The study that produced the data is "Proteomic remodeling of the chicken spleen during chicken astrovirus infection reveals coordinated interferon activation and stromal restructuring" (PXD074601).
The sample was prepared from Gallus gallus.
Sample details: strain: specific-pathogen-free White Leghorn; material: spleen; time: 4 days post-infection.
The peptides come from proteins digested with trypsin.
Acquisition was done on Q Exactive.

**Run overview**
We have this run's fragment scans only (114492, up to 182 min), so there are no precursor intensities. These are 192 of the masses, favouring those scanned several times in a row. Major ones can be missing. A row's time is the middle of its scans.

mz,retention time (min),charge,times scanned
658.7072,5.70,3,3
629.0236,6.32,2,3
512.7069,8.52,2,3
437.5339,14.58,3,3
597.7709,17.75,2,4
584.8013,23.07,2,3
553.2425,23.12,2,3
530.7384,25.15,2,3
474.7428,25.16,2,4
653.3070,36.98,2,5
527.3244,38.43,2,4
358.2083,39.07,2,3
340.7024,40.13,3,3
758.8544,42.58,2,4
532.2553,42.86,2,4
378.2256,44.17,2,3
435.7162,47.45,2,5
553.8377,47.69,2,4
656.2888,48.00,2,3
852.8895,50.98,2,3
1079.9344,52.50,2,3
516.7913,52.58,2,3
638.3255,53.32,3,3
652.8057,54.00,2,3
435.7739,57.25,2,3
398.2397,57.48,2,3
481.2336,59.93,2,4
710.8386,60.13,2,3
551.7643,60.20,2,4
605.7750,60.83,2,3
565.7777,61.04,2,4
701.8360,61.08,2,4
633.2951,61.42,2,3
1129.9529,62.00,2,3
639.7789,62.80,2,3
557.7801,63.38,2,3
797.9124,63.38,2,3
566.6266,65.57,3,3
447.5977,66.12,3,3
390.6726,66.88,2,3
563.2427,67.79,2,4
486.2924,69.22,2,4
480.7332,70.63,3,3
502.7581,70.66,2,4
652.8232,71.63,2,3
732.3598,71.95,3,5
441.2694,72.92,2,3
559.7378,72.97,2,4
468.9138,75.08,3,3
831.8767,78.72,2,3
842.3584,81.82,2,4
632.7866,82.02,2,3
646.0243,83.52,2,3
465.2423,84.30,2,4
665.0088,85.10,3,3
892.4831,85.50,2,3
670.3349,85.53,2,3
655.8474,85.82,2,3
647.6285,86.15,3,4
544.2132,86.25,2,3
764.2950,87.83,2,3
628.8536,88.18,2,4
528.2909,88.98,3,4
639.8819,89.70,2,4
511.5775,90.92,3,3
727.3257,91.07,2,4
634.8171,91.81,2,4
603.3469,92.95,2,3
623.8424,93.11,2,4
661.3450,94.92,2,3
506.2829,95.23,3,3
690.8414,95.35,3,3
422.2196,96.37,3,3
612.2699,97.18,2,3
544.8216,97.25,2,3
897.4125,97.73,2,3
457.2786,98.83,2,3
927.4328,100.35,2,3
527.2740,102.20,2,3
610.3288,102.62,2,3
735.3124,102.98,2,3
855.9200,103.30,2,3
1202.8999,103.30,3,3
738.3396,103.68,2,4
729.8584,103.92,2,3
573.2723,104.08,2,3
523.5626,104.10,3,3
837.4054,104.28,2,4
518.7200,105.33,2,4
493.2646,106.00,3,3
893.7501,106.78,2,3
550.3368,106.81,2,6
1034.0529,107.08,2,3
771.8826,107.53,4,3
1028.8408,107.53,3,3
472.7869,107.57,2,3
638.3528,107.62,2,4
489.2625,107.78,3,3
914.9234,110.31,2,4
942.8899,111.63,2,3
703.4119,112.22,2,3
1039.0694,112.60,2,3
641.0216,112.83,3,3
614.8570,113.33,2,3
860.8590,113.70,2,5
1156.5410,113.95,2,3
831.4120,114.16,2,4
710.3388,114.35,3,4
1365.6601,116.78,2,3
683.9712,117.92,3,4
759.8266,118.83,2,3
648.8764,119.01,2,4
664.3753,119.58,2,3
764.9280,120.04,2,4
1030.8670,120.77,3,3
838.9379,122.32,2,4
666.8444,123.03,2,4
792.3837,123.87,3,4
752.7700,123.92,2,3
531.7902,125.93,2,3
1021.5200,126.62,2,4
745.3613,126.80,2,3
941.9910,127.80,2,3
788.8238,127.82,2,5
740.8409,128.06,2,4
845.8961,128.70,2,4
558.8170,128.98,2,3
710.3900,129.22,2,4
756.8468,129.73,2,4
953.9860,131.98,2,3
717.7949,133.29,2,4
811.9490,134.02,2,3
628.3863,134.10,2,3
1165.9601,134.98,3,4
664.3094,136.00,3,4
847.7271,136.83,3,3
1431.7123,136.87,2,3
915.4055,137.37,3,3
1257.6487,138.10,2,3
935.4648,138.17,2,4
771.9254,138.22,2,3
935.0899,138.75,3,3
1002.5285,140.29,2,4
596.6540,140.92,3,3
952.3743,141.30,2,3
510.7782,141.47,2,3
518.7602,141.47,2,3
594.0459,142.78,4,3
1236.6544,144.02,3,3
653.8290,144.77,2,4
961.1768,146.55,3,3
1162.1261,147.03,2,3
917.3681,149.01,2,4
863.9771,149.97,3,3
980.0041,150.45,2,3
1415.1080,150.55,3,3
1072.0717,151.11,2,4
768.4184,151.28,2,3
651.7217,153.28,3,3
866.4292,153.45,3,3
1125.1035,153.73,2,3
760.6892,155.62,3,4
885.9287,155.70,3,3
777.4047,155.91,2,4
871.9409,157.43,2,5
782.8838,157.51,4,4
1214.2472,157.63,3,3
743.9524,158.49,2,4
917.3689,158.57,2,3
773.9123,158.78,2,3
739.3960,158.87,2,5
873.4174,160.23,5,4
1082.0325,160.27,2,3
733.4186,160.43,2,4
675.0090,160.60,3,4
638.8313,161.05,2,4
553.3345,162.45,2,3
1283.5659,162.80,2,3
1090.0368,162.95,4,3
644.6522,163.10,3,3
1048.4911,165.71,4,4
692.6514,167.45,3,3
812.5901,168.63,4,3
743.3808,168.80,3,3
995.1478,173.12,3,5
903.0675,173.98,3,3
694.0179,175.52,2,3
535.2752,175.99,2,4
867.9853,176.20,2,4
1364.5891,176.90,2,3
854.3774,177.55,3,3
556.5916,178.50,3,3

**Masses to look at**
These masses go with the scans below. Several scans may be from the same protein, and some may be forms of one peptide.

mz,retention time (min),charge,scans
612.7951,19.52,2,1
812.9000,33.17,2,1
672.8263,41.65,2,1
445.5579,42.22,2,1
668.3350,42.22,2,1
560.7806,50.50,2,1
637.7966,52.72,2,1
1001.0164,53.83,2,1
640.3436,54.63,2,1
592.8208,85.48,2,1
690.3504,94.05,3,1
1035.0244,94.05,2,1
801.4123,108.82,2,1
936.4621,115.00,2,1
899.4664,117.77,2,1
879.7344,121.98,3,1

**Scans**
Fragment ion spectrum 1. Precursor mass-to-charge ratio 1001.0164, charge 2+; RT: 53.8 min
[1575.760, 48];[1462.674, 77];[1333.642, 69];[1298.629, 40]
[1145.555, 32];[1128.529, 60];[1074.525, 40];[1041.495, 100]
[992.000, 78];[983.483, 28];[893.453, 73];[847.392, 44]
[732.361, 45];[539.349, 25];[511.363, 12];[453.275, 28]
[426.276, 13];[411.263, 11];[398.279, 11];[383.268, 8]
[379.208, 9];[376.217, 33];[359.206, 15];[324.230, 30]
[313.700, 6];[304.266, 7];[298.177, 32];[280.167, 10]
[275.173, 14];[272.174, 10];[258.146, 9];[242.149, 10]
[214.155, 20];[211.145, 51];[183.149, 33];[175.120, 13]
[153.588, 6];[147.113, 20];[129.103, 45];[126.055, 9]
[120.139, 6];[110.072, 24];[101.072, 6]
What it could be:
1. KSPLIESTANLDNNQTQK [99%]
Fragment annotation:
[1575.760, 48] y14;[1462.674, 77] y13;[1333.642, 69] y12;[1298.629, 40] unknown
[1145.555, 32] y10;[1128.529, 60] y10-NH3;[1074.525, 40] y9;[1041.495, 100] unknown
[992.000, 78] parent-H2O++;[983.483, 28] unknown;[893.453, 73] y16++;[847.392, 44] y7
[732.361, 45] y6;[539.349, 25] b5;[511.363, 12] a5;[453.275, 28] unknown
[426.276, 13] b4;[411.263, 11] internal SPLI;[398.279, 11] a4;[383.268, 8] unknown
[379.208, 9] unknown;[376.217, 33] y3;[359.206, 15] unknown;[324.230, 30] internal PLI
[313.700, 6] unknown;[304.266, 7] unknown;[298.177, 32] internal SPL;[280.167, 10] internal SPL-H2O
[275.173, 14] y2;[272.174, 10] unknown;[258.146, 9] y2-NH3;[242.149, 10] unknown
[214.155, 20] unknown;[211.145, 51] internal PL;[183.149, 33] internal PL-CO;[175.120, 13] unknown
[153.588, 6] unknown;[147.113, 20] y1;[129.103, 45] y1-H2O;[126.055, 9] unknown
[120.139, 6] unknown;[110.072, 24] unknown;[101.072, 6] immonium Q

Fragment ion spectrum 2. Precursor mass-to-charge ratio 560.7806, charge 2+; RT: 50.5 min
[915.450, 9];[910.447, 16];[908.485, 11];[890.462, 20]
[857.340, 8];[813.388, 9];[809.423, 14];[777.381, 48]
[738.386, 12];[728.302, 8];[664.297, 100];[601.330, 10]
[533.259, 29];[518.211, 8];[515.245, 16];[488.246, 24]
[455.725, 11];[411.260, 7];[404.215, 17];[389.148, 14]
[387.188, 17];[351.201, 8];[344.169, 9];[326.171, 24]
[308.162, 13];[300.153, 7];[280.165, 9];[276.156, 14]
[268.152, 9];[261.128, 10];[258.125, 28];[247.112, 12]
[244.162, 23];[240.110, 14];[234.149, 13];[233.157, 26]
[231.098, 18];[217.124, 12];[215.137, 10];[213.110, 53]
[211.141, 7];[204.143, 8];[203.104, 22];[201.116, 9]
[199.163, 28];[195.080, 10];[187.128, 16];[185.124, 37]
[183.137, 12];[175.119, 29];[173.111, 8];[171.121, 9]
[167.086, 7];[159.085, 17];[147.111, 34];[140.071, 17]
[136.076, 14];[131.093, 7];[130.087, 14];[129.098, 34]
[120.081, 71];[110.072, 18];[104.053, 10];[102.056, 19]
What it could be:
1. ETLIMEQEK [99%]
Fragment annotation:
[915.450, 9] unknown;[910.447, 16] unknown;[908.485, 11] unknown;[890.462, 20] y7
[857.340, 8] unknown;[813.388, 9] unknown;[809.423, 14] unknown;[777.381, 48] y6
[738.386, 12] unknown;[728.302, 8] unknown;[664.297, 100] y5;[601.330, 10] unknown
[533.259, 29] y4;[518.211, 8] unknown;[515.245, 16] y4-H2O;[488.246, 24] unknown
[455.725, 11] unknown;[411.260, 7] unknown;[404.215, 17] y3;[389.148, 14] internal MEQ
[387.188, 17] y3-NH3;[351.201, 8] unknown;[344.169, 9] unknown;[326.171, 24] b3-H2O
[308.162, 13] unknown;[300.153, 7] unknown;[280.165, 9] unknown;[276.156, 14] y2
[268.152, 9] unknown;[261.128, 10] unknown;[258.125, 28] y4-H2O++;[247.112, 12] unknown
[244.162, 23] unknown;[240.110, 14] unknown;[234.149, 13] unknown;[233.157, 26] unknown
[231.098, 18] b2;[217.124, 12] unknown;[215.137, 10] unknown;[213.110, 53] unknown
[211.141, 7] unknown;[204.143, 8] unknown;[203.104, 22] a2;[201.116, 9] unknown
[199.163, 28] unknown;[195.080, 10] unknown;[187.128, 16] unknown;[185.124, 37] unknown
[183.137, 12] unknown;[175.119, 29] unknown;[173.111, 8] unknown;[171.121, 9] unknown
[167.086, 7] unknown;[159.085, 17] unknown;[147.111, 34] y1;[140.071, 17] unknown
[136.076, 14] unknown;[131.093, 7] unknown;[130.087, 14] y1-NH3;[129.098, 34] unknown
[120.081, 71] unknown;[110.072, 18] unknown;[104.053, 10] immonium M;[102.056, 19] a1
Probably mixed in: VLVAHIPSER (2+), giving 175.119 (y1), 488.246 (y4), 601.330 (y5), 738.386 (y6), 809.423 (y7)

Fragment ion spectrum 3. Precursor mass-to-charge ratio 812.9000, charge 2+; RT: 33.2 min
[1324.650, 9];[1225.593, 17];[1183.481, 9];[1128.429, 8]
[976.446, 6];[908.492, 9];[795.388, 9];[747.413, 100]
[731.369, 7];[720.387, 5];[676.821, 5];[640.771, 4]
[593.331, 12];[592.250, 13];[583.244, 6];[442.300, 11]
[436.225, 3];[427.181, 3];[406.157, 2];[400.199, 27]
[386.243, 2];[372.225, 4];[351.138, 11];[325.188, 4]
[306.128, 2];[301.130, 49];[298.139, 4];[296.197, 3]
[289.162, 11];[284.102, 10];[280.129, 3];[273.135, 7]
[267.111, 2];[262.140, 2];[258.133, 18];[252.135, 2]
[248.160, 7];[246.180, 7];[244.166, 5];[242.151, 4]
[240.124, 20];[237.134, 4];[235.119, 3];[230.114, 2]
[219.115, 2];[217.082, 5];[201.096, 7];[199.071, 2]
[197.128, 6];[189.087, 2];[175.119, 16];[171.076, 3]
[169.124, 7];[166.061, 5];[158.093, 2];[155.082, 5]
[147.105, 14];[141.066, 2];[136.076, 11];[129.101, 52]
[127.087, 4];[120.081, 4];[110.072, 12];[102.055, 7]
What it could be:
1. YHVMADHNSQPVVK [99%]
Fragment annotation:
[1324.650, 9] y12;[1225.593, 17] y11;[1183.481, 9] b10;[1128.429, 8] unknown
[976.446, 6] unknown;[908.492, 9] y8;[795.388, 9] unknown;[747.413, 100] unknown
[731.369, 7] y13++;[720.387, 5] unknown;[676.821, 5] unknown;[640.771, 4] b11++
[593.331, 12] unknown;[592.250, 13] b10++;[583.244, 6] b10-H2O++;[442.300, 11] y4
[436.225, 3] unknown;[427.181, 3] unknown;[406.157, 2] unknown;[400.199, 27] b3
[386.243, 2] unknown;[372.225, 4] unknown;[351.138, 11] unknown;[325.188, 4] internal QPV
[306.128, 2] unknown;[301.130, 49] b2;[298.139, 4] unknown;[296.197, 3] internal PVV
[289.162, 11] unknown;[284.102, 10] unknown;[280.129, 3] unknown;[273.135, 7] a2
[267.111, 2] unknown;[262.140, 2] unknown;[258.133, 18] unknown;[252.135, 2] unknown
[248.160, 7] unknown;[246.180, 7] y2;[244.166, 5] unknown;[242.151, 4] unknown
[240.124, 20] unknown;[237.134, 4] unknown;[235.119, 3] unknown;[230.114, 2] unknown
[219.115, 2] unknown;[217.082, 5] unknown;[201.096, 7] unknown;[199.071, 2] unknown
[197.128, 6] unknown;[189.087, 2] unknown;[175.119, 16] unknown;[171.076, 3] unknown
[169.124, 7] unknown;[166.061, 5] unknown;[158.093, 2] unknown;[155.082, 5] unknown
[147.105, 14] unknown;[141.066, 2] unknown;[136.076, 11] immonium Y;[129.101, 52] y1-H2O
[127.087, 4] unknown;[120.081, 4] unknown;[110.072, 12] immonium H;[102.055, 7] unknown

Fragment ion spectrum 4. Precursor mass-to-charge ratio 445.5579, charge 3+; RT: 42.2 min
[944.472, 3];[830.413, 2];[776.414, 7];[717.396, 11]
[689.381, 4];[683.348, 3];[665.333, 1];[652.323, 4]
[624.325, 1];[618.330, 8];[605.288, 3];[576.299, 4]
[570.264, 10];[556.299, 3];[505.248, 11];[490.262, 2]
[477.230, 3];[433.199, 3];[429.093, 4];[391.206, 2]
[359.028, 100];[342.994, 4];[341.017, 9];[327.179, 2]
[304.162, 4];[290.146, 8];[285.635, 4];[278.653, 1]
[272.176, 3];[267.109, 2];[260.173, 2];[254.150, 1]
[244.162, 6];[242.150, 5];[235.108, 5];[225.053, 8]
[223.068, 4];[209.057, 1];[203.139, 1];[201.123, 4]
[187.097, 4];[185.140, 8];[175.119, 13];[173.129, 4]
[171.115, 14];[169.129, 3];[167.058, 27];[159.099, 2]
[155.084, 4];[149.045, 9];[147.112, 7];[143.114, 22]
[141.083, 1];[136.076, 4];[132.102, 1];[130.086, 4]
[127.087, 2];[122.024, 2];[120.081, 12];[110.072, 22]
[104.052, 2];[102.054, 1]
What it could be:
1. HGPVNFLHEER [99%]
Fragment annotation:
[944.472, 3] y7;[830.413, 2] y6;[776.414, 7] unknown;[717.396, 11] unknown
[689.381, 4] unknown;[683.348, 3] y5;[665.333, 1] y5-H2O;[652.323, 4] b6
[624.325, 1] a6;[618.330, 8] unknown;[605.288, 3] unknown;[576.299, 4] unknown
[570.264, 10] y4;[556.299, 3] unknown;[505.248, 11] b5;[490.262, 2] unknown
[477.230, 3] unknown;[433.199, 3] y3;[429.093, 4] unknown;[391.206, 2] b4
[359.028, 100] unknown;[342.994, 4] unknown;[341.017, 9] unknown;[327.179, 2] unknown
[304.162, 4] y2;[290.146, 8] unknown;[285.635, 4] y4++;[278.653, 1] unknown
[272.176, 3] unknown;[267.109, 2] unknown;[260.173, 2] unknown;[254.150, 1] internal GPV
[244.162, 6] unknown;[242.150, 5] unknown;[235.108, 5] unknown;[225.053, 8] unknown
[223.068, 4] unknown;[209.057, 1] unknown;[203.139, 1] unknown;[201.123, 4] unknown
[187.097, 4] unknown;[185.140, 8] unknown;[175.119, 13] y1;[173.129, 4] unknown
[171.115, 14] unknown;[169.129, 3] unknown;[167.058, 27] unknown;[159.099, 2] unknown
[155.084, 4] unknown;[149.045, 9] unknown;[147.112, 7] unknown;[143.114, 22] unknown
[141.083, 1] unknown;[136.076, 4] unknown;[132.102, 1] unknown;[130.086, 4] unknown
[127.087, 2] unknown;[122.024, 2] unknown;[120.081, 12] immonium F;[110.072, 22] immonium H
[104.052, 2] unknown;[102.054, 1] immonium E

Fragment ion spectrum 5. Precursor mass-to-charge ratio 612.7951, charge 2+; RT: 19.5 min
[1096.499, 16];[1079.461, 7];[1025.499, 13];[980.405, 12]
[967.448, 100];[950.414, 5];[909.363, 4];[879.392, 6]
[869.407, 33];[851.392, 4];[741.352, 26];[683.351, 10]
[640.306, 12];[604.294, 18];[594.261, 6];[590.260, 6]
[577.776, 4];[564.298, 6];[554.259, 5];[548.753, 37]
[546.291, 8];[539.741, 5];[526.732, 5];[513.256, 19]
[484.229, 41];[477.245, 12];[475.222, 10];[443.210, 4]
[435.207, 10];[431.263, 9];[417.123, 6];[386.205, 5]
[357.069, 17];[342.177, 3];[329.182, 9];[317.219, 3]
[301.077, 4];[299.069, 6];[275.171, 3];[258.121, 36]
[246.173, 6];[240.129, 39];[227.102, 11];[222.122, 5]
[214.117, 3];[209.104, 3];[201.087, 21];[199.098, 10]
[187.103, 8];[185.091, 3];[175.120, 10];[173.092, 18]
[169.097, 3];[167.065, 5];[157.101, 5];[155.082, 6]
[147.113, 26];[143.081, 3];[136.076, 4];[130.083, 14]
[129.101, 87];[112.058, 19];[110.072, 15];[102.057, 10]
What it could be:
1. KEPETYGTGSR [85%]
Fragment annotation:
[1096.499, 16] y10;[1079.461, 7] y10-NH3;[1025.499, 13] unknown;[980.405, 12] unknown
[967.448, 100] y9;[950.414, 5] y9-NH3;[909.363, 4] unknown;[879.392, 6] unknown
[869.407, 33] unknown;[851.392, 4] unknown;[741.352, 26] y7;[683.351, 10] unknown
[640.306, 12] y6;[604.294, 18] parent-NH3++;[594.261, 6] unknown;[590.260, 6] unknown
[577.776, 4] unknown;[564.298, 6] unknown;[554.259, 5] unknown;[548.753, 37] y10++
[546.291, 8] unknown;[539.741, 5] y10-H2O++;[526.732, 5] unknown;[513.256, 19] unknown
[484.229, 41] y9++;[477.245, 12] y5;[475.222, 10] y9-H2O++;[443.210, 4] unknown
[435.207, 10] unknown;[431.263, 9] unknown;[417.123, 6] unknown;[386.205, 5] unknown
[357.069, 17] unknown;[342.177, 3] unknown;[329.182, 9] unknown;[317.219, 3] unknown
[301.077, 4] unknown;[299.069, 6] unknown;[275.171, 3] unknown;[258.121, 36] unknown
[246.173, 6] unknown;[240.129, 39] unknown;[227.102, 11] unknown;[222.122, 5] unknown
[214.117, 3] unknown;[209.104, 3] unknown;[201.087, 21] unknown;[199.098, 10] unknown
[187.103, 8] unknown;[185.091, 3] unknown;[175.120, 10] y1;[173.092, 18] unknown
[169.097, 3] unknown;[167.065, 5] unknown;[157.101, 5] unknown;[155.082, 6] unknown
[147.113, 26] unknown;[143.081, 3] unknown;[136.076, 4] immonium Y;[130.083, 14] unknown
[129.101, 87] unknown;[112.058, 19] unknown;[110.072, 15] unknown;[102.057, 10] immonium E

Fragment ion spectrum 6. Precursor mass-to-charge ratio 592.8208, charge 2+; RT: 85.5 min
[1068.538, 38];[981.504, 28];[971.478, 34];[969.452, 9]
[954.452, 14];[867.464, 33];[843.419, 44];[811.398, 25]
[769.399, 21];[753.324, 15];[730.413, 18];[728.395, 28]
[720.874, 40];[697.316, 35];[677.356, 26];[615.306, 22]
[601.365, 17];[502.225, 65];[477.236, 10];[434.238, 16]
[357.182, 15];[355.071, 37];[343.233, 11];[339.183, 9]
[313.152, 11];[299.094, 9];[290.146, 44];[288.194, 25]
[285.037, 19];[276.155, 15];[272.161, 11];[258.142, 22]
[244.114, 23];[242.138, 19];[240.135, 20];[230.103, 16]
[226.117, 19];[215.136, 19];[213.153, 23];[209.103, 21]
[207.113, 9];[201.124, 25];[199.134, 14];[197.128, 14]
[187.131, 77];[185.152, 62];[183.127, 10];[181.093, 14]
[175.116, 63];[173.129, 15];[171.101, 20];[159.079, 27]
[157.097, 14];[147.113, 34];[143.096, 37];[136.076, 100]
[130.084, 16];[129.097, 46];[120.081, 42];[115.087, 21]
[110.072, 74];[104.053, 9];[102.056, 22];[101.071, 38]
What it could be:
1. VLQDLIPDDR with an M+1 precursor [99%]
Fragment annotation:
[1068.538, 38] unknown;[981.504, 28] unknown;[971.478, 34] y8;[969.452, 9] unknown
[954.452, 14] y8-NH3;[867.464, 33] unknown;[843.419, 44] y7;[811.398, 25] unknown
[769.399, 21] unknown;[753.324, 15] unknown;[730.413, 18] unknown;[728.395, 28] y6
[720.874, 40] unknown;[697.316, 35] unknown;[677.356, 26] unknown;[615.306, 22] y5
[601.365, 17] unknown;[502.225, 65] y4;[477.236, 10] y8-H2O++;[434.238, 16] unknown
[357.182, 15] unknown;[355.071, 37] unknown;[343.233, 11] unknown;[339.183, 9] unknown
[313.152, 11] unknown;[299.094, 9] unknown;[290.146, 44] y2;[288.194, 25] unknown
[285.037, 19] unknown;[276.155, 15] unknown;[272.161, 11] unknown;[258.142, 22] unknown
[244.114, 23] unknown;[242.138, 19] unknown;[240.135, 20] unknown;[230.103, 16] unknown
[226.117, 19] unknown;[215.136, 19] unknown;[213.153, 23] unknown;[209.103, 21] unknown
[207.113, 9] unknown;[201.124, 25] unknown;[199.134, 14] unknown;[197.128, 14] unknown
[187.131, 77] unknown;[185.152, 62] unknown;[183.127, 10] unknown;[181.093, 14] unknown
[175.116, 63] y1;[173.129, 15] unknown;[171.101, 20] unknown;[159.079, 27] unknown
[157.097, 14] unknown;[147.113, 34] unknown;[143.096, 37] unknown;[136.076, 100] unknown
[130.084, 16] unknown;[129.097, 46] unknown;[120.081, 42] unknown;[115.087, 21] unknown
[110.072, 74] unknown;[104.053, 9] unknown;[102.056, 22] unknown;[101.071, 38] immonium Q

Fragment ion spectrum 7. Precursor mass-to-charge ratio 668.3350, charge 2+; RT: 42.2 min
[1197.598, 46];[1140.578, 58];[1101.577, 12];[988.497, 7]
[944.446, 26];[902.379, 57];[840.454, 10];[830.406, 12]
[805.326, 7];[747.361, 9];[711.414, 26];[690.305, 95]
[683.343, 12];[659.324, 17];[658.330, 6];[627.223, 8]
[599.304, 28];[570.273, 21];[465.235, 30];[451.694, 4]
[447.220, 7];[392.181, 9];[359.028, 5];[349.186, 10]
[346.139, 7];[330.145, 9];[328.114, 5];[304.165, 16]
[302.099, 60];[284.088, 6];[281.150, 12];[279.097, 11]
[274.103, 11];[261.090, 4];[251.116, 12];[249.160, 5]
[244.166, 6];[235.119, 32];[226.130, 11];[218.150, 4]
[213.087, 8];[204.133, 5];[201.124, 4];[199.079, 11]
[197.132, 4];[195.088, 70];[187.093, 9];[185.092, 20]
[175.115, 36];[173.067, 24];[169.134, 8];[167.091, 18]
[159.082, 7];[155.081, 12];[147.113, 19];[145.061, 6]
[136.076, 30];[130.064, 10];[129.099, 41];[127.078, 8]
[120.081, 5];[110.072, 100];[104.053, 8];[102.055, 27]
What it could be:
1. HGPVNFLHEER with an M+1 precursor [99%]
Fragment annotation:
[1197.598, 46] y10;[1140.578, 58] y9;[1101.577, 12] unknown;[988.497, 7] unknown
[944.446, 26] y7;[902.379, 57] unknown;[840.454, 10] unknown;[830.406, 12] y6
[805.326, 7] unknown;[747.361, 9] unknown;[711.414, 26] unknown;[690.305, 95] unknown
[683.343, 12] y5;[659.324, 17] parent-NH3++;[658.330, 6] unknown;[627.223, 8] unknown
[599.304, 28] y10++;[570.273, 21] y4;[465.235, 30] unknown;[451.694, 4] unknown
[447.220, 7] unknown;[392.181, 9] unknown;[359.028, 5] unknown;[349.186, 10] unknown
[346.139, 7] unknown;[330.145, 9] unknown;[328.114, 5] unknown;[304.165, 16] y2
[302.099, 60] unknown;[284.088, 6] unknown;[281.150, 12] unknown;[279.097, 11] unknown
[274.103, 11] unknown;[261.090, 4] unknown;[251.116, 12] unknown;[249.160, 5] unknown
[244.166, 6] unknown;[235.119, 32] unknown;[226.130, 11] unknown;[218.150, 4] unknown
[213.087, 8] unknown;[204.133, 5] unknown;[201.124, 4] unknown;[199.079, 11] unknown
[197.132, 4] unknown;[195.088, 70] b2;[187.093, 9] unknown;[185.092, 20] unknown
[175.115, 36] unknown;[173.067, 24] unknown;[169.134, 8] unknown;[167.091, 18] a2
[159.082, 7] unknown;[155.081, 12] unknown;[147.113, 19] unknown;[145.061, 6] unknown
[136.076, 30] unknown;[130.064, 10] unknown;[129.099, 41] unknown;[127.078, 8] unknown
[120.081, 5] immonium F;[110.072, 100] immonium H;[104.053, 8] unknown;[102.055, 27] immonium E

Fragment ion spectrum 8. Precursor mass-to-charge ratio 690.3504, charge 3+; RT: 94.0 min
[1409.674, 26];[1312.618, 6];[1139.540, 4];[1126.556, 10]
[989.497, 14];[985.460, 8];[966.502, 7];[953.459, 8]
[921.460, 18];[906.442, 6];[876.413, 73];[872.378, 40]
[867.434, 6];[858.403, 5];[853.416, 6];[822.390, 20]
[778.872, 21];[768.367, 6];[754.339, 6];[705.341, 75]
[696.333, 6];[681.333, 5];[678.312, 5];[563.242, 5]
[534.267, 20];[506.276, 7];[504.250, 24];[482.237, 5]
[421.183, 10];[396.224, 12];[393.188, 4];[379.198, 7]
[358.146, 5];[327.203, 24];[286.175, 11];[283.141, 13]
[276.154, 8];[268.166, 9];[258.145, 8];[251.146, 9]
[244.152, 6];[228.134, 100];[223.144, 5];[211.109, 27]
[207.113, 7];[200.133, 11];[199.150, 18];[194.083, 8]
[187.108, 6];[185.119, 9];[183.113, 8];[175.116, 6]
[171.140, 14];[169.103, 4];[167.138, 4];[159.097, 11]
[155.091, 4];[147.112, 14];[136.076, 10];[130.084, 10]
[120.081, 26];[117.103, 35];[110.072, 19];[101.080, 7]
What it could be:
1. VQVVSFPGEHLPTSSPMEK [99%]
Fragment annotation:
[1409.674, 26] y13;[1312.618, 6] y12;[1139.540, 4] unknown;[1126.556, 10] y10
[989.497, 14] y9;[985.460, 8] unknown;[966.502, 7] unknown;[953.459, 8] b18-NH3++
[921.460, 18] y17++;[906.442, 6] unknown;[876.413, 73] y8;[872.378, 40] unknown
[867.434, 6] unknown;[858.403, 5] y8-H2O;[853.416, 6] unknown;[822.390, 20] y15++
[778.872, 21] y14++;[768.367, 6] unknown;[754.339, 6] unknown;[705.341, 75] y13++
[696.333, 6] y13-H2O++;[681.333, 5] unknown;[678.312, 5] y6;[563.242, 5] unknown
[534.267, 20] internal PGEHL;[506.276, 7] unknown;[504.250, 24] y4;[482.237, 5] unknown
[421.183, 10] internal PGEH;[396.224, 12] unknown;[393.188, 4] unknown;[379.198, 7] unknown
[358.146, 5] internal PME;[327.203, 24] b3;[286.175, 11] internal VVS;[283.141, 13] unknown
[276.154, 8] y2;[268.166, 9] internal VVS-H2O;[258.145, 8] y2-H2O;[251.146, 9] unknown
[244.152, 6] unknown;[228.134, 100] b2;[223.144, 5] unknown;[211.109, 27] b2-NH3
[207.113, 7] unknown;[200.133, 11] unknown;[199.150, 18] unknown;[194.083, 8] unknown
[187.108, 6] internal VS;[185.119, 9] unknown;[183.113, 8] unknown;[175.116, 6] unknown
[171.140, 14] unknown;[169.103, 4] unknown;[167.138, 4] unknown;[159.097, 11] unknown
[155.091, 4] unknown;[147.112, 14] y1;[136.076, 10] unknown;[130.084, 10] y1-NH3
[120.081, 26] immonium F;[117.103, 35] unknown;[110.072, 19] immonium H;[101.080, 7] unknown
Probably mixed in: NPALLPPDAAPC[+45.9877]R (2+), giving 283.141 (b3), 396.224 (b4), 563.242 (y5), 872.378 (y8), 985.460 (y9)

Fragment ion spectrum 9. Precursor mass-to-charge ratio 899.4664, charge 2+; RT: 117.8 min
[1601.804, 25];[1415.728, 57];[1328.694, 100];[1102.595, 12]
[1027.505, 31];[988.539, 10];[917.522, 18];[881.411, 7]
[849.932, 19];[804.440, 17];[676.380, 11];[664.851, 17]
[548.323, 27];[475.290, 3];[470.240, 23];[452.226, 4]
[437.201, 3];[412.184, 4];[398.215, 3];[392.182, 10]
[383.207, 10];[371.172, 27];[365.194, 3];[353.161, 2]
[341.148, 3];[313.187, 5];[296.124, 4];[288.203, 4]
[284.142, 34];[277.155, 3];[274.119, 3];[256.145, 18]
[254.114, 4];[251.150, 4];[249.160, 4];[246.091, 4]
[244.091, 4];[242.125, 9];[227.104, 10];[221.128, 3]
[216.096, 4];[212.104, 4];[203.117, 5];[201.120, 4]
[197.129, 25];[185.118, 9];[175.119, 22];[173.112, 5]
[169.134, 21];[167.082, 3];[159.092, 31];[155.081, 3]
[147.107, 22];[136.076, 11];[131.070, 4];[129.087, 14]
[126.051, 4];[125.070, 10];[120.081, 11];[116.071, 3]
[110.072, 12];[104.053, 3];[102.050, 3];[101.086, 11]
What it could be:
1. VPWSPENALQQPYLR [99%]
Fragment annotation:
[1601.804, 25] y13;[1415.728, 57] y12;[1328.694, 100] y11;[1102.595, 12] y9
[1027.505, 31] unknown;[988.539, 10] unknown;[917.522, 18] y7;[881.411, 7] b8
[849.932, 19] y14++;[804.440, 17] y6;[676.380, 11] y5;[664.851, 17] y11++
[548.323, 27] y4;[475.290, 3] unknown;[470.240, 23] b4;[452.226, 4] b4-H2O
[437.201, 3] unknown;[412.184, 4] internal PENA;[398.215, 3] unknown;[392.182, 10] unknown
[383.207, 10] b3;[371.172, 27] internal PWS;[365.194, 3] b3-H2O;[353.161, 2] internal PWS-H2O
[341.148, 3] internal PEN;[313.187, 5] internal ALQ;[296.124, 4] unknown;[288.203, 4] y2
[284.142, 34] unknown;[277.155, 3] internal YL;[274.119, 3] internal WS;[256.145, 18] unknown
[254.114, 4] unknown;[251.150, 4] unknown;[249.160, 4] internal YL-CO;[246.091, 4] unknown
[244.091, 4] internal EN;[242.125, 9] unknown;[227.104, 10] internal PE;[221.128, 3] unknown
[216.096, 4] internal EN-CO;[212.104, 4] unknown;[203.117, 5] unknown;[201.120, 4] unknown
[197.129, 25] b2;[185.118, 9] unknown;[175.119, 22] y1;[173.112, 5] unknown
[169.134, 21] a2;[167.082, 3] unknown;[159.092, 31] immonium W;[155.081, 3] unknown
[147.107, 22] unknown;[136.076, 11] immonium Y;[131.070, 4] unknown;[129.087, 14] unknown
[126.051, 4] unknown;[125.070, 10] unknown;[120.081, 11] unknown;[116.071, 3] unknown
[110.072, 12] unknown;[104.053, 3] unknown;[102.050, 3] unknown;[101.086, 11] unknown

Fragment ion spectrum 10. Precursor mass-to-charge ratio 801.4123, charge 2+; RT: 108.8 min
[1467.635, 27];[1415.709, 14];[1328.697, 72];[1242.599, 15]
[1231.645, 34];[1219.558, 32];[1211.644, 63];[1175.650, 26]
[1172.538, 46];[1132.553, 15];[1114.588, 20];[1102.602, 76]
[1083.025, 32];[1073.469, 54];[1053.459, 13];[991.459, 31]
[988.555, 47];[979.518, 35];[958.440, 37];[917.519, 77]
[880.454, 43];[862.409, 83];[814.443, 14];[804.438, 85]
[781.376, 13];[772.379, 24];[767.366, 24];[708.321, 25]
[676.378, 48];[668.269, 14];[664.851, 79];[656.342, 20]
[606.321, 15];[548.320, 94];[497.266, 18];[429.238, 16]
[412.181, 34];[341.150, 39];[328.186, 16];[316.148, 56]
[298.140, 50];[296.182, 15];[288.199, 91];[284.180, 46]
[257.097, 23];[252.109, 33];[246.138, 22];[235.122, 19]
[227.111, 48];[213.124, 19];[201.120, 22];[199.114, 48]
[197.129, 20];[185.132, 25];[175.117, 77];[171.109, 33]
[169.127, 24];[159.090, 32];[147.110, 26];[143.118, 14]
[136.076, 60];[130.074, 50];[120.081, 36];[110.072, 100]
Relative to scan 9, the neutral mass is about 196.11 Da lighter. Recurring here: that scan's y2, y4, y5, y6, y7, y9, y11 and y11++.
What it could be:
1. WSPENALQQPYLR [90%]
Fragment annotation:
[1467.635, 27] unknown;[1415.709, 14] unknown;[1328.697, 72] y11;[1242.599, 15] unknown
[1231.645, 34] y10;[1219.558, 32] unknown;[1211.644, 63] unknown;[1175.650, 26] unknown
[1172.538, 46] unknown;[1132.553, 15] unknown;[1114.588, 20] unknown;[1102.602, 76] y9
[1083.025, 32] unknown;[1073.469, 54] unknown;[1053.459, 13] unknown;[991.459, 31] unknown
[988.555, 47] y8;[979.518, 35] unknown;[958.440, 37] unknown;[917.519, 77] y7
[880.454, 43] unknown;[862.409, 83] unknown;[814.443, 14] unknown;[804.438, 85] y6
[781.376, 13] unknown;[772.379, 24] unknown;[767.366, 24] unknown;[708.321, 25] unknown
[676.378, 48] y5;[668.269, 14] b6-NH3;[664.851, 79] y11++;[656.342, 20] y11-NH3++
[606.321, 15] unknown;[548.320, 94] y4;[497.266, 18] unknown;[429.238, 16] unknown
[412.181, 34] internal PENA;[341.150, 39] unknown;[328.186, 16] unknown;[316.148, 56] unknown
[298.140, 50] unknown;[296.182, 15] unknown;[288.199, 91] y2;[284.180, 46] unknown
[257.097, 23] unknown;[252.109, 33] unknown;[246.138, 22] unknown;[235.122, 19] unknown
[227.111, 48] unknown;[213.124, 19] unknown;[201.120, 22] unknown;[199.114, 48] unknown
[197.129, 20] unknown;[185.132, 25] unknown;[175.117, 77] y1;[171.109, 33] unknown
[169.127, 24] unknown;[159.090, 32] immonium W;[147.110, 26] unknown;[143.118, 14] unknown
[136.076, 60] immonium Y;[130.074, 50] unknown;[120.081, 36] unknown;[110.072, 100] unknown

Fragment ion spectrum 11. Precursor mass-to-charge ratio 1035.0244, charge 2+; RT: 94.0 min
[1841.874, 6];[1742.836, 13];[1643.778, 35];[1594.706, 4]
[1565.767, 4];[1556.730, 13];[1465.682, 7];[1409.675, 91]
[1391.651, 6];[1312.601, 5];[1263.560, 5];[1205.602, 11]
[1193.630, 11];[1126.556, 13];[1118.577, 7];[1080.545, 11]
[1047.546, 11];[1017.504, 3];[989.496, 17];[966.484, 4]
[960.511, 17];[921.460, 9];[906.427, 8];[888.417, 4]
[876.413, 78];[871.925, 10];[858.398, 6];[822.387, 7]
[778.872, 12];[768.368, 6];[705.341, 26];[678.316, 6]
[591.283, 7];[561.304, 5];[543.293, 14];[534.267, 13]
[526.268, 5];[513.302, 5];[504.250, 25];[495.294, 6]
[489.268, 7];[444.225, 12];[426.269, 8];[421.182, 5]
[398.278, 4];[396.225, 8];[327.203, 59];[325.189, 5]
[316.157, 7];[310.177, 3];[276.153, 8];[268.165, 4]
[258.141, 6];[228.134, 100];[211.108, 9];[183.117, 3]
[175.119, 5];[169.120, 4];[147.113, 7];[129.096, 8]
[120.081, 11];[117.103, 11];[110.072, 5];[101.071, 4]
Same neutral mass as scan 8, at another charge and at about the same time. Recurring here: that scan's y9, y10, y12, y13, y13++, y14++, y15++ and y17++.
What it could be:
1. VQVVSFPGEHLPTSSPMEK [99%]
Fragment annotation:
[1841.874, 6] unknown;[1742.836, 13] y16;[1643.778, 35] y15;[1594.706, 4] unknown
[1565.767, 4] unknown;[1556.730, 13] y14;[1465.682, 7] unknown;[1409.675, 91] y13
[1391.651, 6] y13-H2O;[1312.601, 5] y12;[1263.560, 5] unknown;[1205.602, 11] unknown
[1193.630, 11] b11;[1126.556, 13] y10;[1118.577, 7] unknown;[1080.545, 11] b10
[1047.546, 11] unknown;[1017.504, 3] unknown;[989.496, 17] y9;[966.484, 4] unknown
[960.511, 17] unknown;[921.460, 9] y17++;[906.427, 8] unknown;[888.417, 4] unknown
[876.413, 78] y8;[871.925, 10] y16++;[858.398, 6] y8-H2O;[822.387, 7] y15++
[778.872, 12] y14++;[768.368, 6] unknown;[705.341, 26] y13++;[678.316, 6] y6
[591.283, 7] y5;[561.304, 5] unknown;[543.293, 14] unknown;[534.267, 13] internal PGEHL
[526.268, 5] unknown;[513.302, 5] b5;[504.250, 25] y4;[495.294, 6] b5-H2O
[489.268, 7] unknown;[444.225, 12] unknown;[426.269, 8] b4;[421.182, 5] internal PGEH
[398.278, 4] a4;[396.225, 8] unknown;[327.203, 59] b3;[325.189, 5] unknown
[316.157, 7] unknown;[310.177, 3] b3-NH3;[276.153, 8] y2;[268.165, 4] unknown
[258.141, 6] y2-H2O;[228.134, 100] b2;[211.108, 9] b2-NH3;[183.117, 3] unknown
[175.119, 5] unknown;[169.120, 4] unknown;[147.113, 7] y1;[129.096, 8] unknown
[120.081, 11] immonium F;[117.103, 11] unknown;[110.072, 5] immonium H;[101.071, 4] immonium Q

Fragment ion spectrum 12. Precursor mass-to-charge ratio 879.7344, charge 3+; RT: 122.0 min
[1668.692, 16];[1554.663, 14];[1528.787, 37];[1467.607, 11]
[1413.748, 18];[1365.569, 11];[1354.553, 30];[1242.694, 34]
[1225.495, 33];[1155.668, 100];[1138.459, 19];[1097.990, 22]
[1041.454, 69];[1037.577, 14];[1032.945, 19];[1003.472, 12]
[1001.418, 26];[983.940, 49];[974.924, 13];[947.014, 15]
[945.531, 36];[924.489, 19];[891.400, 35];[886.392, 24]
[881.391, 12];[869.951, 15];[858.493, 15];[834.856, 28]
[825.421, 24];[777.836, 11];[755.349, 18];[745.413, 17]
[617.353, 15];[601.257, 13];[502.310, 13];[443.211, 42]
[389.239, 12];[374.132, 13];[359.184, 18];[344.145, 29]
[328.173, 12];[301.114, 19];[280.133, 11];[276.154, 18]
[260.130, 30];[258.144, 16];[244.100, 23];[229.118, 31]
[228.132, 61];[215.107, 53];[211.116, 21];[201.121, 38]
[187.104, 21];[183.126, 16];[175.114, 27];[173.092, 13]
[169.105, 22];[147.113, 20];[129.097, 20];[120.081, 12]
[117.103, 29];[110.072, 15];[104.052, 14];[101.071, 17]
What it could be:
1. VDLDIDGQLNSLESHDMGYQTMR [99%]
Fragment annotation:
[1668.692, 16] y14;[1554.663, 14] y13;[1528.787, 37] unknown;[1467.607, 11] unknown
[1413.748, 18] unknown;[1365.569, 11] unknown;[1354.553, 30] y11;[1242.694, 34] unknown
[1225.495, 33] y10;[1155.668, 100] unknown;[1138.459, 19] y9;[1097.990, 22] y19++
[1041.454, 69] y18++;[1037.577, 14] unknown;[1032.945, 19] y18-NH3++;[1003.472, 12] unknown
[1001.418, 26] y8;[983.940, 49] y17++;[974.924, 13] y17-H2O++;[947.014, 15] unknown
[945.531, 36] unknown;[924.489, 19] unknown;[891.400, 35] y15++;[886.392, 24] y7
[881.391, 12] unknown;[869.951, 15] unknown;[858.493, 15] unknown;[834.856, 28] y14++
[825.421, 24] unknown;[777.836, 11] y13++;[755.349, 18] y6;[745.413, 17] unknown
[617.353, 15] unknown;[601.257, 13] unknown;[502.310, 13] unknown;[443.211, 42] b4
[389.239, 12] unknown;[374.132, 13] unknown;[359.184, 18] unknown;[344.145, 29] internal DLD
[328.173, 12] unknown;[301.114, 19] internal DGQ;[280.133, 11] unknown;[276.154, 18] unknown
[260.130, 30] unknown;[258.144, 16] unknown;[244.100, 23] unknown;[229.118, 31] unknown
[228.132, 61] unknown;[215.107, 53] b2;[211.116, 21] unknown;[201.121, 38] unknown
[187.104, 21] unknown;[183.126, 16] unknown;[175.114, 27] unknown;[173.092, 13] unknown
[169.105, 22] unknown;[147.113, 20] unknown;[129.097, 20] unknown;[120.081, 12] unknown
[117.103, 29] unknown;[110.072, 15] immonium H;[104.052, 14] immonium M;[101.071, 17] immonium Q
Probably mixed in: VQDGNSPLSLQDLIEK (2+), giving 147.113 (y1), 228.132 (b2), 276.154 (y2), 389.239 (y3), 601.257 (b6), 617.353 (y5), 858.493 (y7), 1242.694 (y11), 1413.748 (y13), 1528.787 (y14)

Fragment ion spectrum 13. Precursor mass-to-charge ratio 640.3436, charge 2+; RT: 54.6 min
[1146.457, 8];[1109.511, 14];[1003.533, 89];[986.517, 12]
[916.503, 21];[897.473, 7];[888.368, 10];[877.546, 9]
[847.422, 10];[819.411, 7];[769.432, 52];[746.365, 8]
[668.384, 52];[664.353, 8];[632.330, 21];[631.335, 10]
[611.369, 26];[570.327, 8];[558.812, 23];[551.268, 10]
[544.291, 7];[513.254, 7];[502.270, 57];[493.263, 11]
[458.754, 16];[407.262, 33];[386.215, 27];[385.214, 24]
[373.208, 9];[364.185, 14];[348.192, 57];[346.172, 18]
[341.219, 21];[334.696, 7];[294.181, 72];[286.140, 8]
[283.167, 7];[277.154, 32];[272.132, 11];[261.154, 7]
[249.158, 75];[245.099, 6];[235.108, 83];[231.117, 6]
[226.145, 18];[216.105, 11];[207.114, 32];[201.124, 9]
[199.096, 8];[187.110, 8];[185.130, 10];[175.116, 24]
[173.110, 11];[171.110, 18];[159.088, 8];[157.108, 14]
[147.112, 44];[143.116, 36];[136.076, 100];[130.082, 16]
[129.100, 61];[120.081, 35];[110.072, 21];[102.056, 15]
What it could be:
1. YLSFTGPKPNR [99%]
Fragment annotation:
[1146.457, 8] unknown;[1109.511, 14] unknown;[1003.533, 89] y9;[986.517, 12] unknown
[916.503, 21] y8;[897.473, 7] unknown;[888.368, 10] unknown;[877.546, 9] unknown
[847.422, 10] unknown;[819.411, 7] unknown;[769.432, 52] y7;[746.365, 8] unknown
[668.384, 52] y6;[664.353, 8] unknown;[632.330, 21] unknown;[631.335, 10] parent-H2O++
[611.369, 26] y5;[570.327, 8] unknown;[558.812, 23] y10++;[551.268, 10] unknown
[544.291, 7] unknown;[513.254, 7] unknown;[502.270, 57] y9++;[493.263, 11] y9-H2O++
[458.754, 16] y8++;[407.262, 33] unknown;[386.215, 27] y3;[385.214, 24] unknown
[373.208, 9] unknown;[364.185, 14] b3;[348.192, 57] internal LSF;[346.172, 18] unknown
[341.219, 21] unknown;[334.696, 7] y6++;[294.181, 72] unknown;[286.140, 8] unknown
[283.167, 7] unknown;[277.154, 32] b2;[272.132, 11] y2-NH3;[261.154, 7] unknown
[249.158, 75] a2;[245.099, 6] unknown;[235.108, 83] internal SF;[231.117, 6] unknown
[226.145, 18] unknown;[216.105, 11] unknown;[207.114, 32] internal SF-CO;[201.124, 9] internal LS
[199.096, 8] unknown;[187.110, 8] unknown;[185.130, 10] unknown;[175.116, 24] y1
[173.110, 11] unknown;[171.110, 18] unknown;[159.088, 8] unknown;[157.108, 14] y1-H2O
[147.112, 44] unknown;[143.116, 36] unknown;[136.076, 100] immonium Y;[130.082, 16] unknown
[129.100, 61] unknown;[120.081, 35] immonium F;[110.072, 21] unknown;[102.056, 15] unknown

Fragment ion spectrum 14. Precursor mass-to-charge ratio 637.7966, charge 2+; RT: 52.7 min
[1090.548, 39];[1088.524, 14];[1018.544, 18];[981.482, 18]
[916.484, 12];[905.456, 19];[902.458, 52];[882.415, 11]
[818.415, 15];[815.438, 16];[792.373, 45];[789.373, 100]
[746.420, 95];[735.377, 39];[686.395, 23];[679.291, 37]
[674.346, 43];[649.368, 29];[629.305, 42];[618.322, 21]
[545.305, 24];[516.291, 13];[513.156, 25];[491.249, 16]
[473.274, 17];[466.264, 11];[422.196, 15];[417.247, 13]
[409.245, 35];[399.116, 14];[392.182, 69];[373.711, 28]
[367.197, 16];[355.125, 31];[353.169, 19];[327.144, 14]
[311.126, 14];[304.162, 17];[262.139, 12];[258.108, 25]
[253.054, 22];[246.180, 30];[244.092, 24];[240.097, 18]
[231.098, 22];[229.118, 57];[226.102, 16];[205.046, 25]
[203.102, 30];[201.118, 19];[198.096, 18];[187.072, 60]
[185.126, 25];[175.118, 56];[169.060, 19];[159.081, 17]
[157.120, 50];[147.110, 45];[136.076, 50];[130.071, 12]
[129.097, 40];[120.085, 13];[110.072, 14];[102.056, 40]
What it could be:
1. EGGELDEQLER [99%]
Fragment annotation:
[1090.548, 39] unknown;[1088.524, 14] y9;[1018.544, 18] unknown;[981.482, 18] unknown
[916.484, 12] unknown;[905.456, 19] unknown;[902.458, 52] y7;[882.415, 11] unknown
[818.415, 15] unknown;[815.438, 16] unknown;[792.373, 45] unknown;[789.373, 100] y6
[746.420, 95] unknown;[735.377, 39] unknown;[686.395, 23] unknown;[679.291, 37] unknown
[674.346, 43] y5;[649.368, 29] unknown;[629.305, 42] unknown;[618.322, 21] unknown
[545.305, 24] y4;[516.291, 13] unknown;[513.156, 25] unknown;[491.249, 16] unknown
[473.274, 17] unknown;[466.264, 11] unknown;[422.196, 15] unknown;[417.247, 13] y3
[409.245, 35] unknown;[399.116, 14] unknown;[392.182, 69] unknown;[373.711, 28] unknown
[367.197, 16] unknown;[355.125, 31] b4-H2O;[353.169, 19] unknown;[327.144, 14] unknown
[311.126, 14] unknown;[304.162, 17] y2;[262.139, 12] unknown;[258.108, 25] unknown
[253.054, 22] unknown;[246.180, 30] unknown;[244.092, 24] b3;[240.097, 18] unknown
[231.098, 22] unknown;[229.118, 57] unknown;[226.102, 16] unknown;[205.046, 25] unknown
[203.102, 30] unknown;[201.118, 19] unknown;[198.096, 18] unknown;[187.072, 60] b2
[185.126, 25] unknown;[175.118, 56] y1;[169.060, 19] b2-H2O;[159.081, 17] unknown
[157.120, 50] unknown;[147.110, 45] unknown;[136.076, 50] unknown;[130.071, 12] unknown
[129.097, 40] unknown;[120.085, 13] unknown;[110.072, 14] unknown;[102.056, 40] a1
Probably mixed in: QELILSNSEDK (2+), giving 258.108 (b2), 262.139 (y2), 679.291 (y6), 792.373 (y7), 905.456 (y8), 1018.544 (y9)

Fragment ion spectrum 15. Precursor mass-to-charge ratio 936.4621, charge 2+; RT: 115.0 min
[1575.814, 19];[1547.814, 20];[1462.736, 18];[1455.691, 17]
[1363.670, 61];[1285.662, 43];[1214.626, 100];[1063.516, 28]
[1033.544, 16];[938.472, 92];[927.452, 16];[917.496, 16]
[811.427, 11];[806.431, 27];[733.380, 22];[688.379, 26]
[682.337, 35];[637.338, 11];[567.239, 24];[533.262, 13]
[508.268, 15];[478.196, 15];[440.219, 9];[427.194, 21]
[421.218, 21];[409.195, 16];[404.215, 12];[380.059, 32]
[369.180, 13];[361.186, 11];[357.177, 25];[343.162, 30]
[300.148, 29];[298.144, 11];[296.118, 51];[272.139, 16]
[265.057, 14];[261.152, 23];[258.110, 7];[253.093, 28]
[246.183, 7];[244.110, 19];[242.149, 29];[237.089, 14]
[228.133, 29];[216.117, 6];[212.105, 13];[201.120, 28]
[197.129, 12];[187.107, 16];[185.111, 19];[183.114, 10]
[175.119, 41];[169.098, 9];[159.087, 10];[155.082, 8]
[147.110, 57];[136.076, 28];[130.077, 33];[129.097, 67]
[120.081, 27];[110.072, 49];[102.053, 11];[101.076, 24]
What it could be:
1. YTRPGLPTFSQDVLC[+45.9877]K with an M+1 precursor [80%]
Fragment annotation:
[1575.814, 19] b14;[1547.814, 20] unknown;[1462.736, 18] b13;[1455.691, 17] unknown
[1363.670, 61] b12;[1285.662, 43] unknown;[1214.626, 100] unknown;[1063.516, 28] unknown
[1033.544, 16] b9;[938.472, 92] unknown;[927.452, 16] parent-NH3++;[917.496, 16] unknown
[811.427, 11] unknown;[806.431, 27] unknown;[733.380, 22] unknown;[688.379, 26] b6
[682.337, 35] b12++;[637.338, 11] unknown;[567.239, 24] unknown;[533.262, 13] unknown
[508.268, 15] y4;[478.196, 15] internal FSQD;[440.219, 9] unknown;[427.194, 21] unknown
[421.218, 21] b3;[409.195, 16] y3;[404.215, 12] unknown;[380.059, 32] unknown
[369.180, 13] unknown;[361.186, 11] unknown;[357.177, 25] unknown;[343.162, 30] internal QDV
[300.148, 29] unknown;[298.144, 11] unknown;[296.118, 51] unknown;[272.139, 16] unknown
[265.057, 14] unknown;[261.152, 23] unknown;[258.110, 7] unknown;[253.093, 28] unknown
[246.183, 7] unknown;[244.110, 19] unknown;[242.149, 29] unknown;[237.089, 14] unknown
[228.133, 29] unknown;[216.117, 6] unknown;[212.105, 13] unknown;[201.120, 28] unknown
[197.129, 12] unknown;[187.107, 16] unknown;[185.111, 19] unknown;[183.114, 10] unknown
[175.119, 41] unknown;[169.098, 9] unknown;[159.087, 10] unknown;[155.082, 8] unknown
[147.110, 57] y1;[136.076, 28] immonium Y;[130.077, 33] unknown;[129.097, 67] unknown
[120.081, 27] immonium F;[110.072, 49] unknown;[102.053, 11] unknown;[101.076, 24] unknown

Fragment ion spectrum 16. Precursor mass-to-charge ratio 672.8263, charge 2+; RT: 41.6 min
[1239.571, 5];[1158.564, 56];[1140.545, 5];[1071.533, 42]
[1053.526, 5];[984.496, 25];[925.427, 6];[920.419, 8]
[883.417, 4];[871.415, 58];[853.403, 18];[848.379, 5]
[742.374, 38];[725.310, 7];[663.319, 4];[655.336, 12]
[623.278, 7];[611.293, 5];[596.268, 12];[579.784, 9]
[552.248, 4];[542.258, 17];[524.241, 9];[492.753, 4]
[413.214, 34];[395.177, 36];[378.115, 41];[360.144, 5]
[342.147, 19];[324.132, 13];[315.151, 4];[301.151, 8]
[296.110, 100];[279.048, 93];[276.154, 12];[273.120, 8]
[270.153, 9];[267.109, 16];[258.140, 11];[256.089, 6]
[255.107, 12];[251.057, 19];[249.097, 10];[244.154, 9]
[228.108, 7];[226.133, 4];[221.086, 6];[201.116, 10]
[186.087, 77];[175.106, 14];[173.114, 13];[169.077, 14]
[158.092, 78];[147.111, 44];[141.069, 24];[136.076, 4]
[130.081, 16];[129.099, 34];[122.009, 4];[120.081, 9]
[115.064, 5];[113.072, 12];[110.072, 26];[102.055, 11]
What it could be:
1. NASSIESLEHEK with an M+1 precursor [99%]
Fragment annotation:
[1239.571, 5] unknown;[1158.564, 56] y10;[1140.545, 5] y10-H2O;[1071.533, 42] y9
[1053.526, 5] y9-H2O;[984.496, 25] y8;[925.427, 6] unknown;[920.419, 8] unknown
[883.417, 4] unknown;[871.415, 58] y7;[853.403, 18] y7-H2O;[848.379, 5] unknown
[742.374, 38] y6;[725.310, 7] unknown;[663.319, 4] parent-H2O++;[655.336, 12] y5
[623.278, 7] unknown;[611.293, 5] unknown;[596.268, 12] unknown;[579.784, 9] y10++
[552.248, 4] unknown;[542.258, 17] y4;[524.241, 9] y4-H2O;[492.753, 4] y8++
[413.214, 34] y3;[395.177, 36] unknown;[378.115, 41] unknown;[360.144, 5] unknown
[342.147, 19] unknown;[324.132, 13] unknown;[315.151, 4] unknown;[301.151, 8] unknown
[296.110, 100] unknown;[279.048, 93] unknown;[276.154, 12] y2;[273.120, 8] b3
[270.153, 9] unknown;[267.109, 16] internal EH;[258.140, 11] unknown;[256.089, 6] b3-NH3
[255.107, 12] b3-H2O;[251.057, 19] unknown;[249.097, 10] internal EH-H2O;[244.154, 9] unknown
[228.108, 7] unknown;[226.133, 4] unknown;[221.086, 6] unknown;[201.116, 10] unknown
[186.087, 77] b2;[175.106, 14] unknown;[173.114, 13] unknown;[169.077, 14] unknown
[158.092, 78] a2;[147.111, 44] y1;[141.069, 24] unknown;[136.076, 4] unknown
[130.081, 16] unknown;[129.099, 34] unknown;[122.009, 4] unknown;[120.081, 9] unknown
[115.064, 5] unknown;[113.072, 12] unknown;[110.072, 26] immonium H;[102.055, 11] immonium E

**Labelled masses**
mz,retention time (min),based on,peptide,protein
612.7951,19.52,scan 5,KEPETYGTGSR,ZNF512
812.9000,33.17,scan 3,YHVMADHNSQPVVK,ZNF512
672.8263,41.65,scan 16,NASSIESLEHEK with an M+1 precursor,PPP1R12A
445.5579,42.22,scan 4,HGPVNFLHEER,ZNF512
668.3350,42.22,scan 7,HGPVNFLHEER with an M+1 precursor,ZNF512
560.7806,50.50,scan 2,ETLIMEQEK,PPP1R12A
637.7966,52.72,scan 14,EGGELDEQLER,ZNF512
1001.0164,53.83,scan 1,KSPLIESTANLDNNQTQK,PPP1R12A
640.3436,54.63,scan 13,YLSFTGPKPNR,AOC3
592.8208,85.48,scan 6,VLQDLIPDDR with an M+1 precursor,ZNF512
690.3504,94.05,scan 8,VQVVSFPGEHLPTSSPMEK,AOC3
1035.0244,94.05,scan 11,VQVVSFPGEHLPTSSPMEK,AOC3
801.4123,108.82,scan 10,WSPENALQQPYLR,AOC3
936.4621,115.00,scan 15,YTRPGLPTFSQDVLC[+45.9877]K with an M+1 precursor (uncertain),"ZNF512, if the peptide is right"
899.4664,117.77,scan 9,VPWSPENALQQPYLR,AOC3
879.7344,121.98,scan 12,VDLDIDGQLNSLESHDMGYQTMR,AOC3

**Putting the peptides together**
- Scans 1, 2 and 16: 3 peptides of Protein phosphatase 1 regulatory subunit 12A (PPP1R12A, Q90623). These scans cover residues 298-315 and 321-341 of its 1004 residues.
- Scans 3, 4, 5, 6, 7 and 14: 5 peptides of Zinc finger protein 512 (ZNF512, A0A8V0Y7S3). These scans cover residues 155-165, 224-248, 320-330 and 376-385 of its 572 residues. Scan 15 may belong here too.
- Scans 8, 9, 10, 11, 12 and 13: 5 peptides of Amine oxidase (AOC3, A0A1D5PTV1). These scans cover residues 518-555, 576-586 and 595-613 of its 761 residues.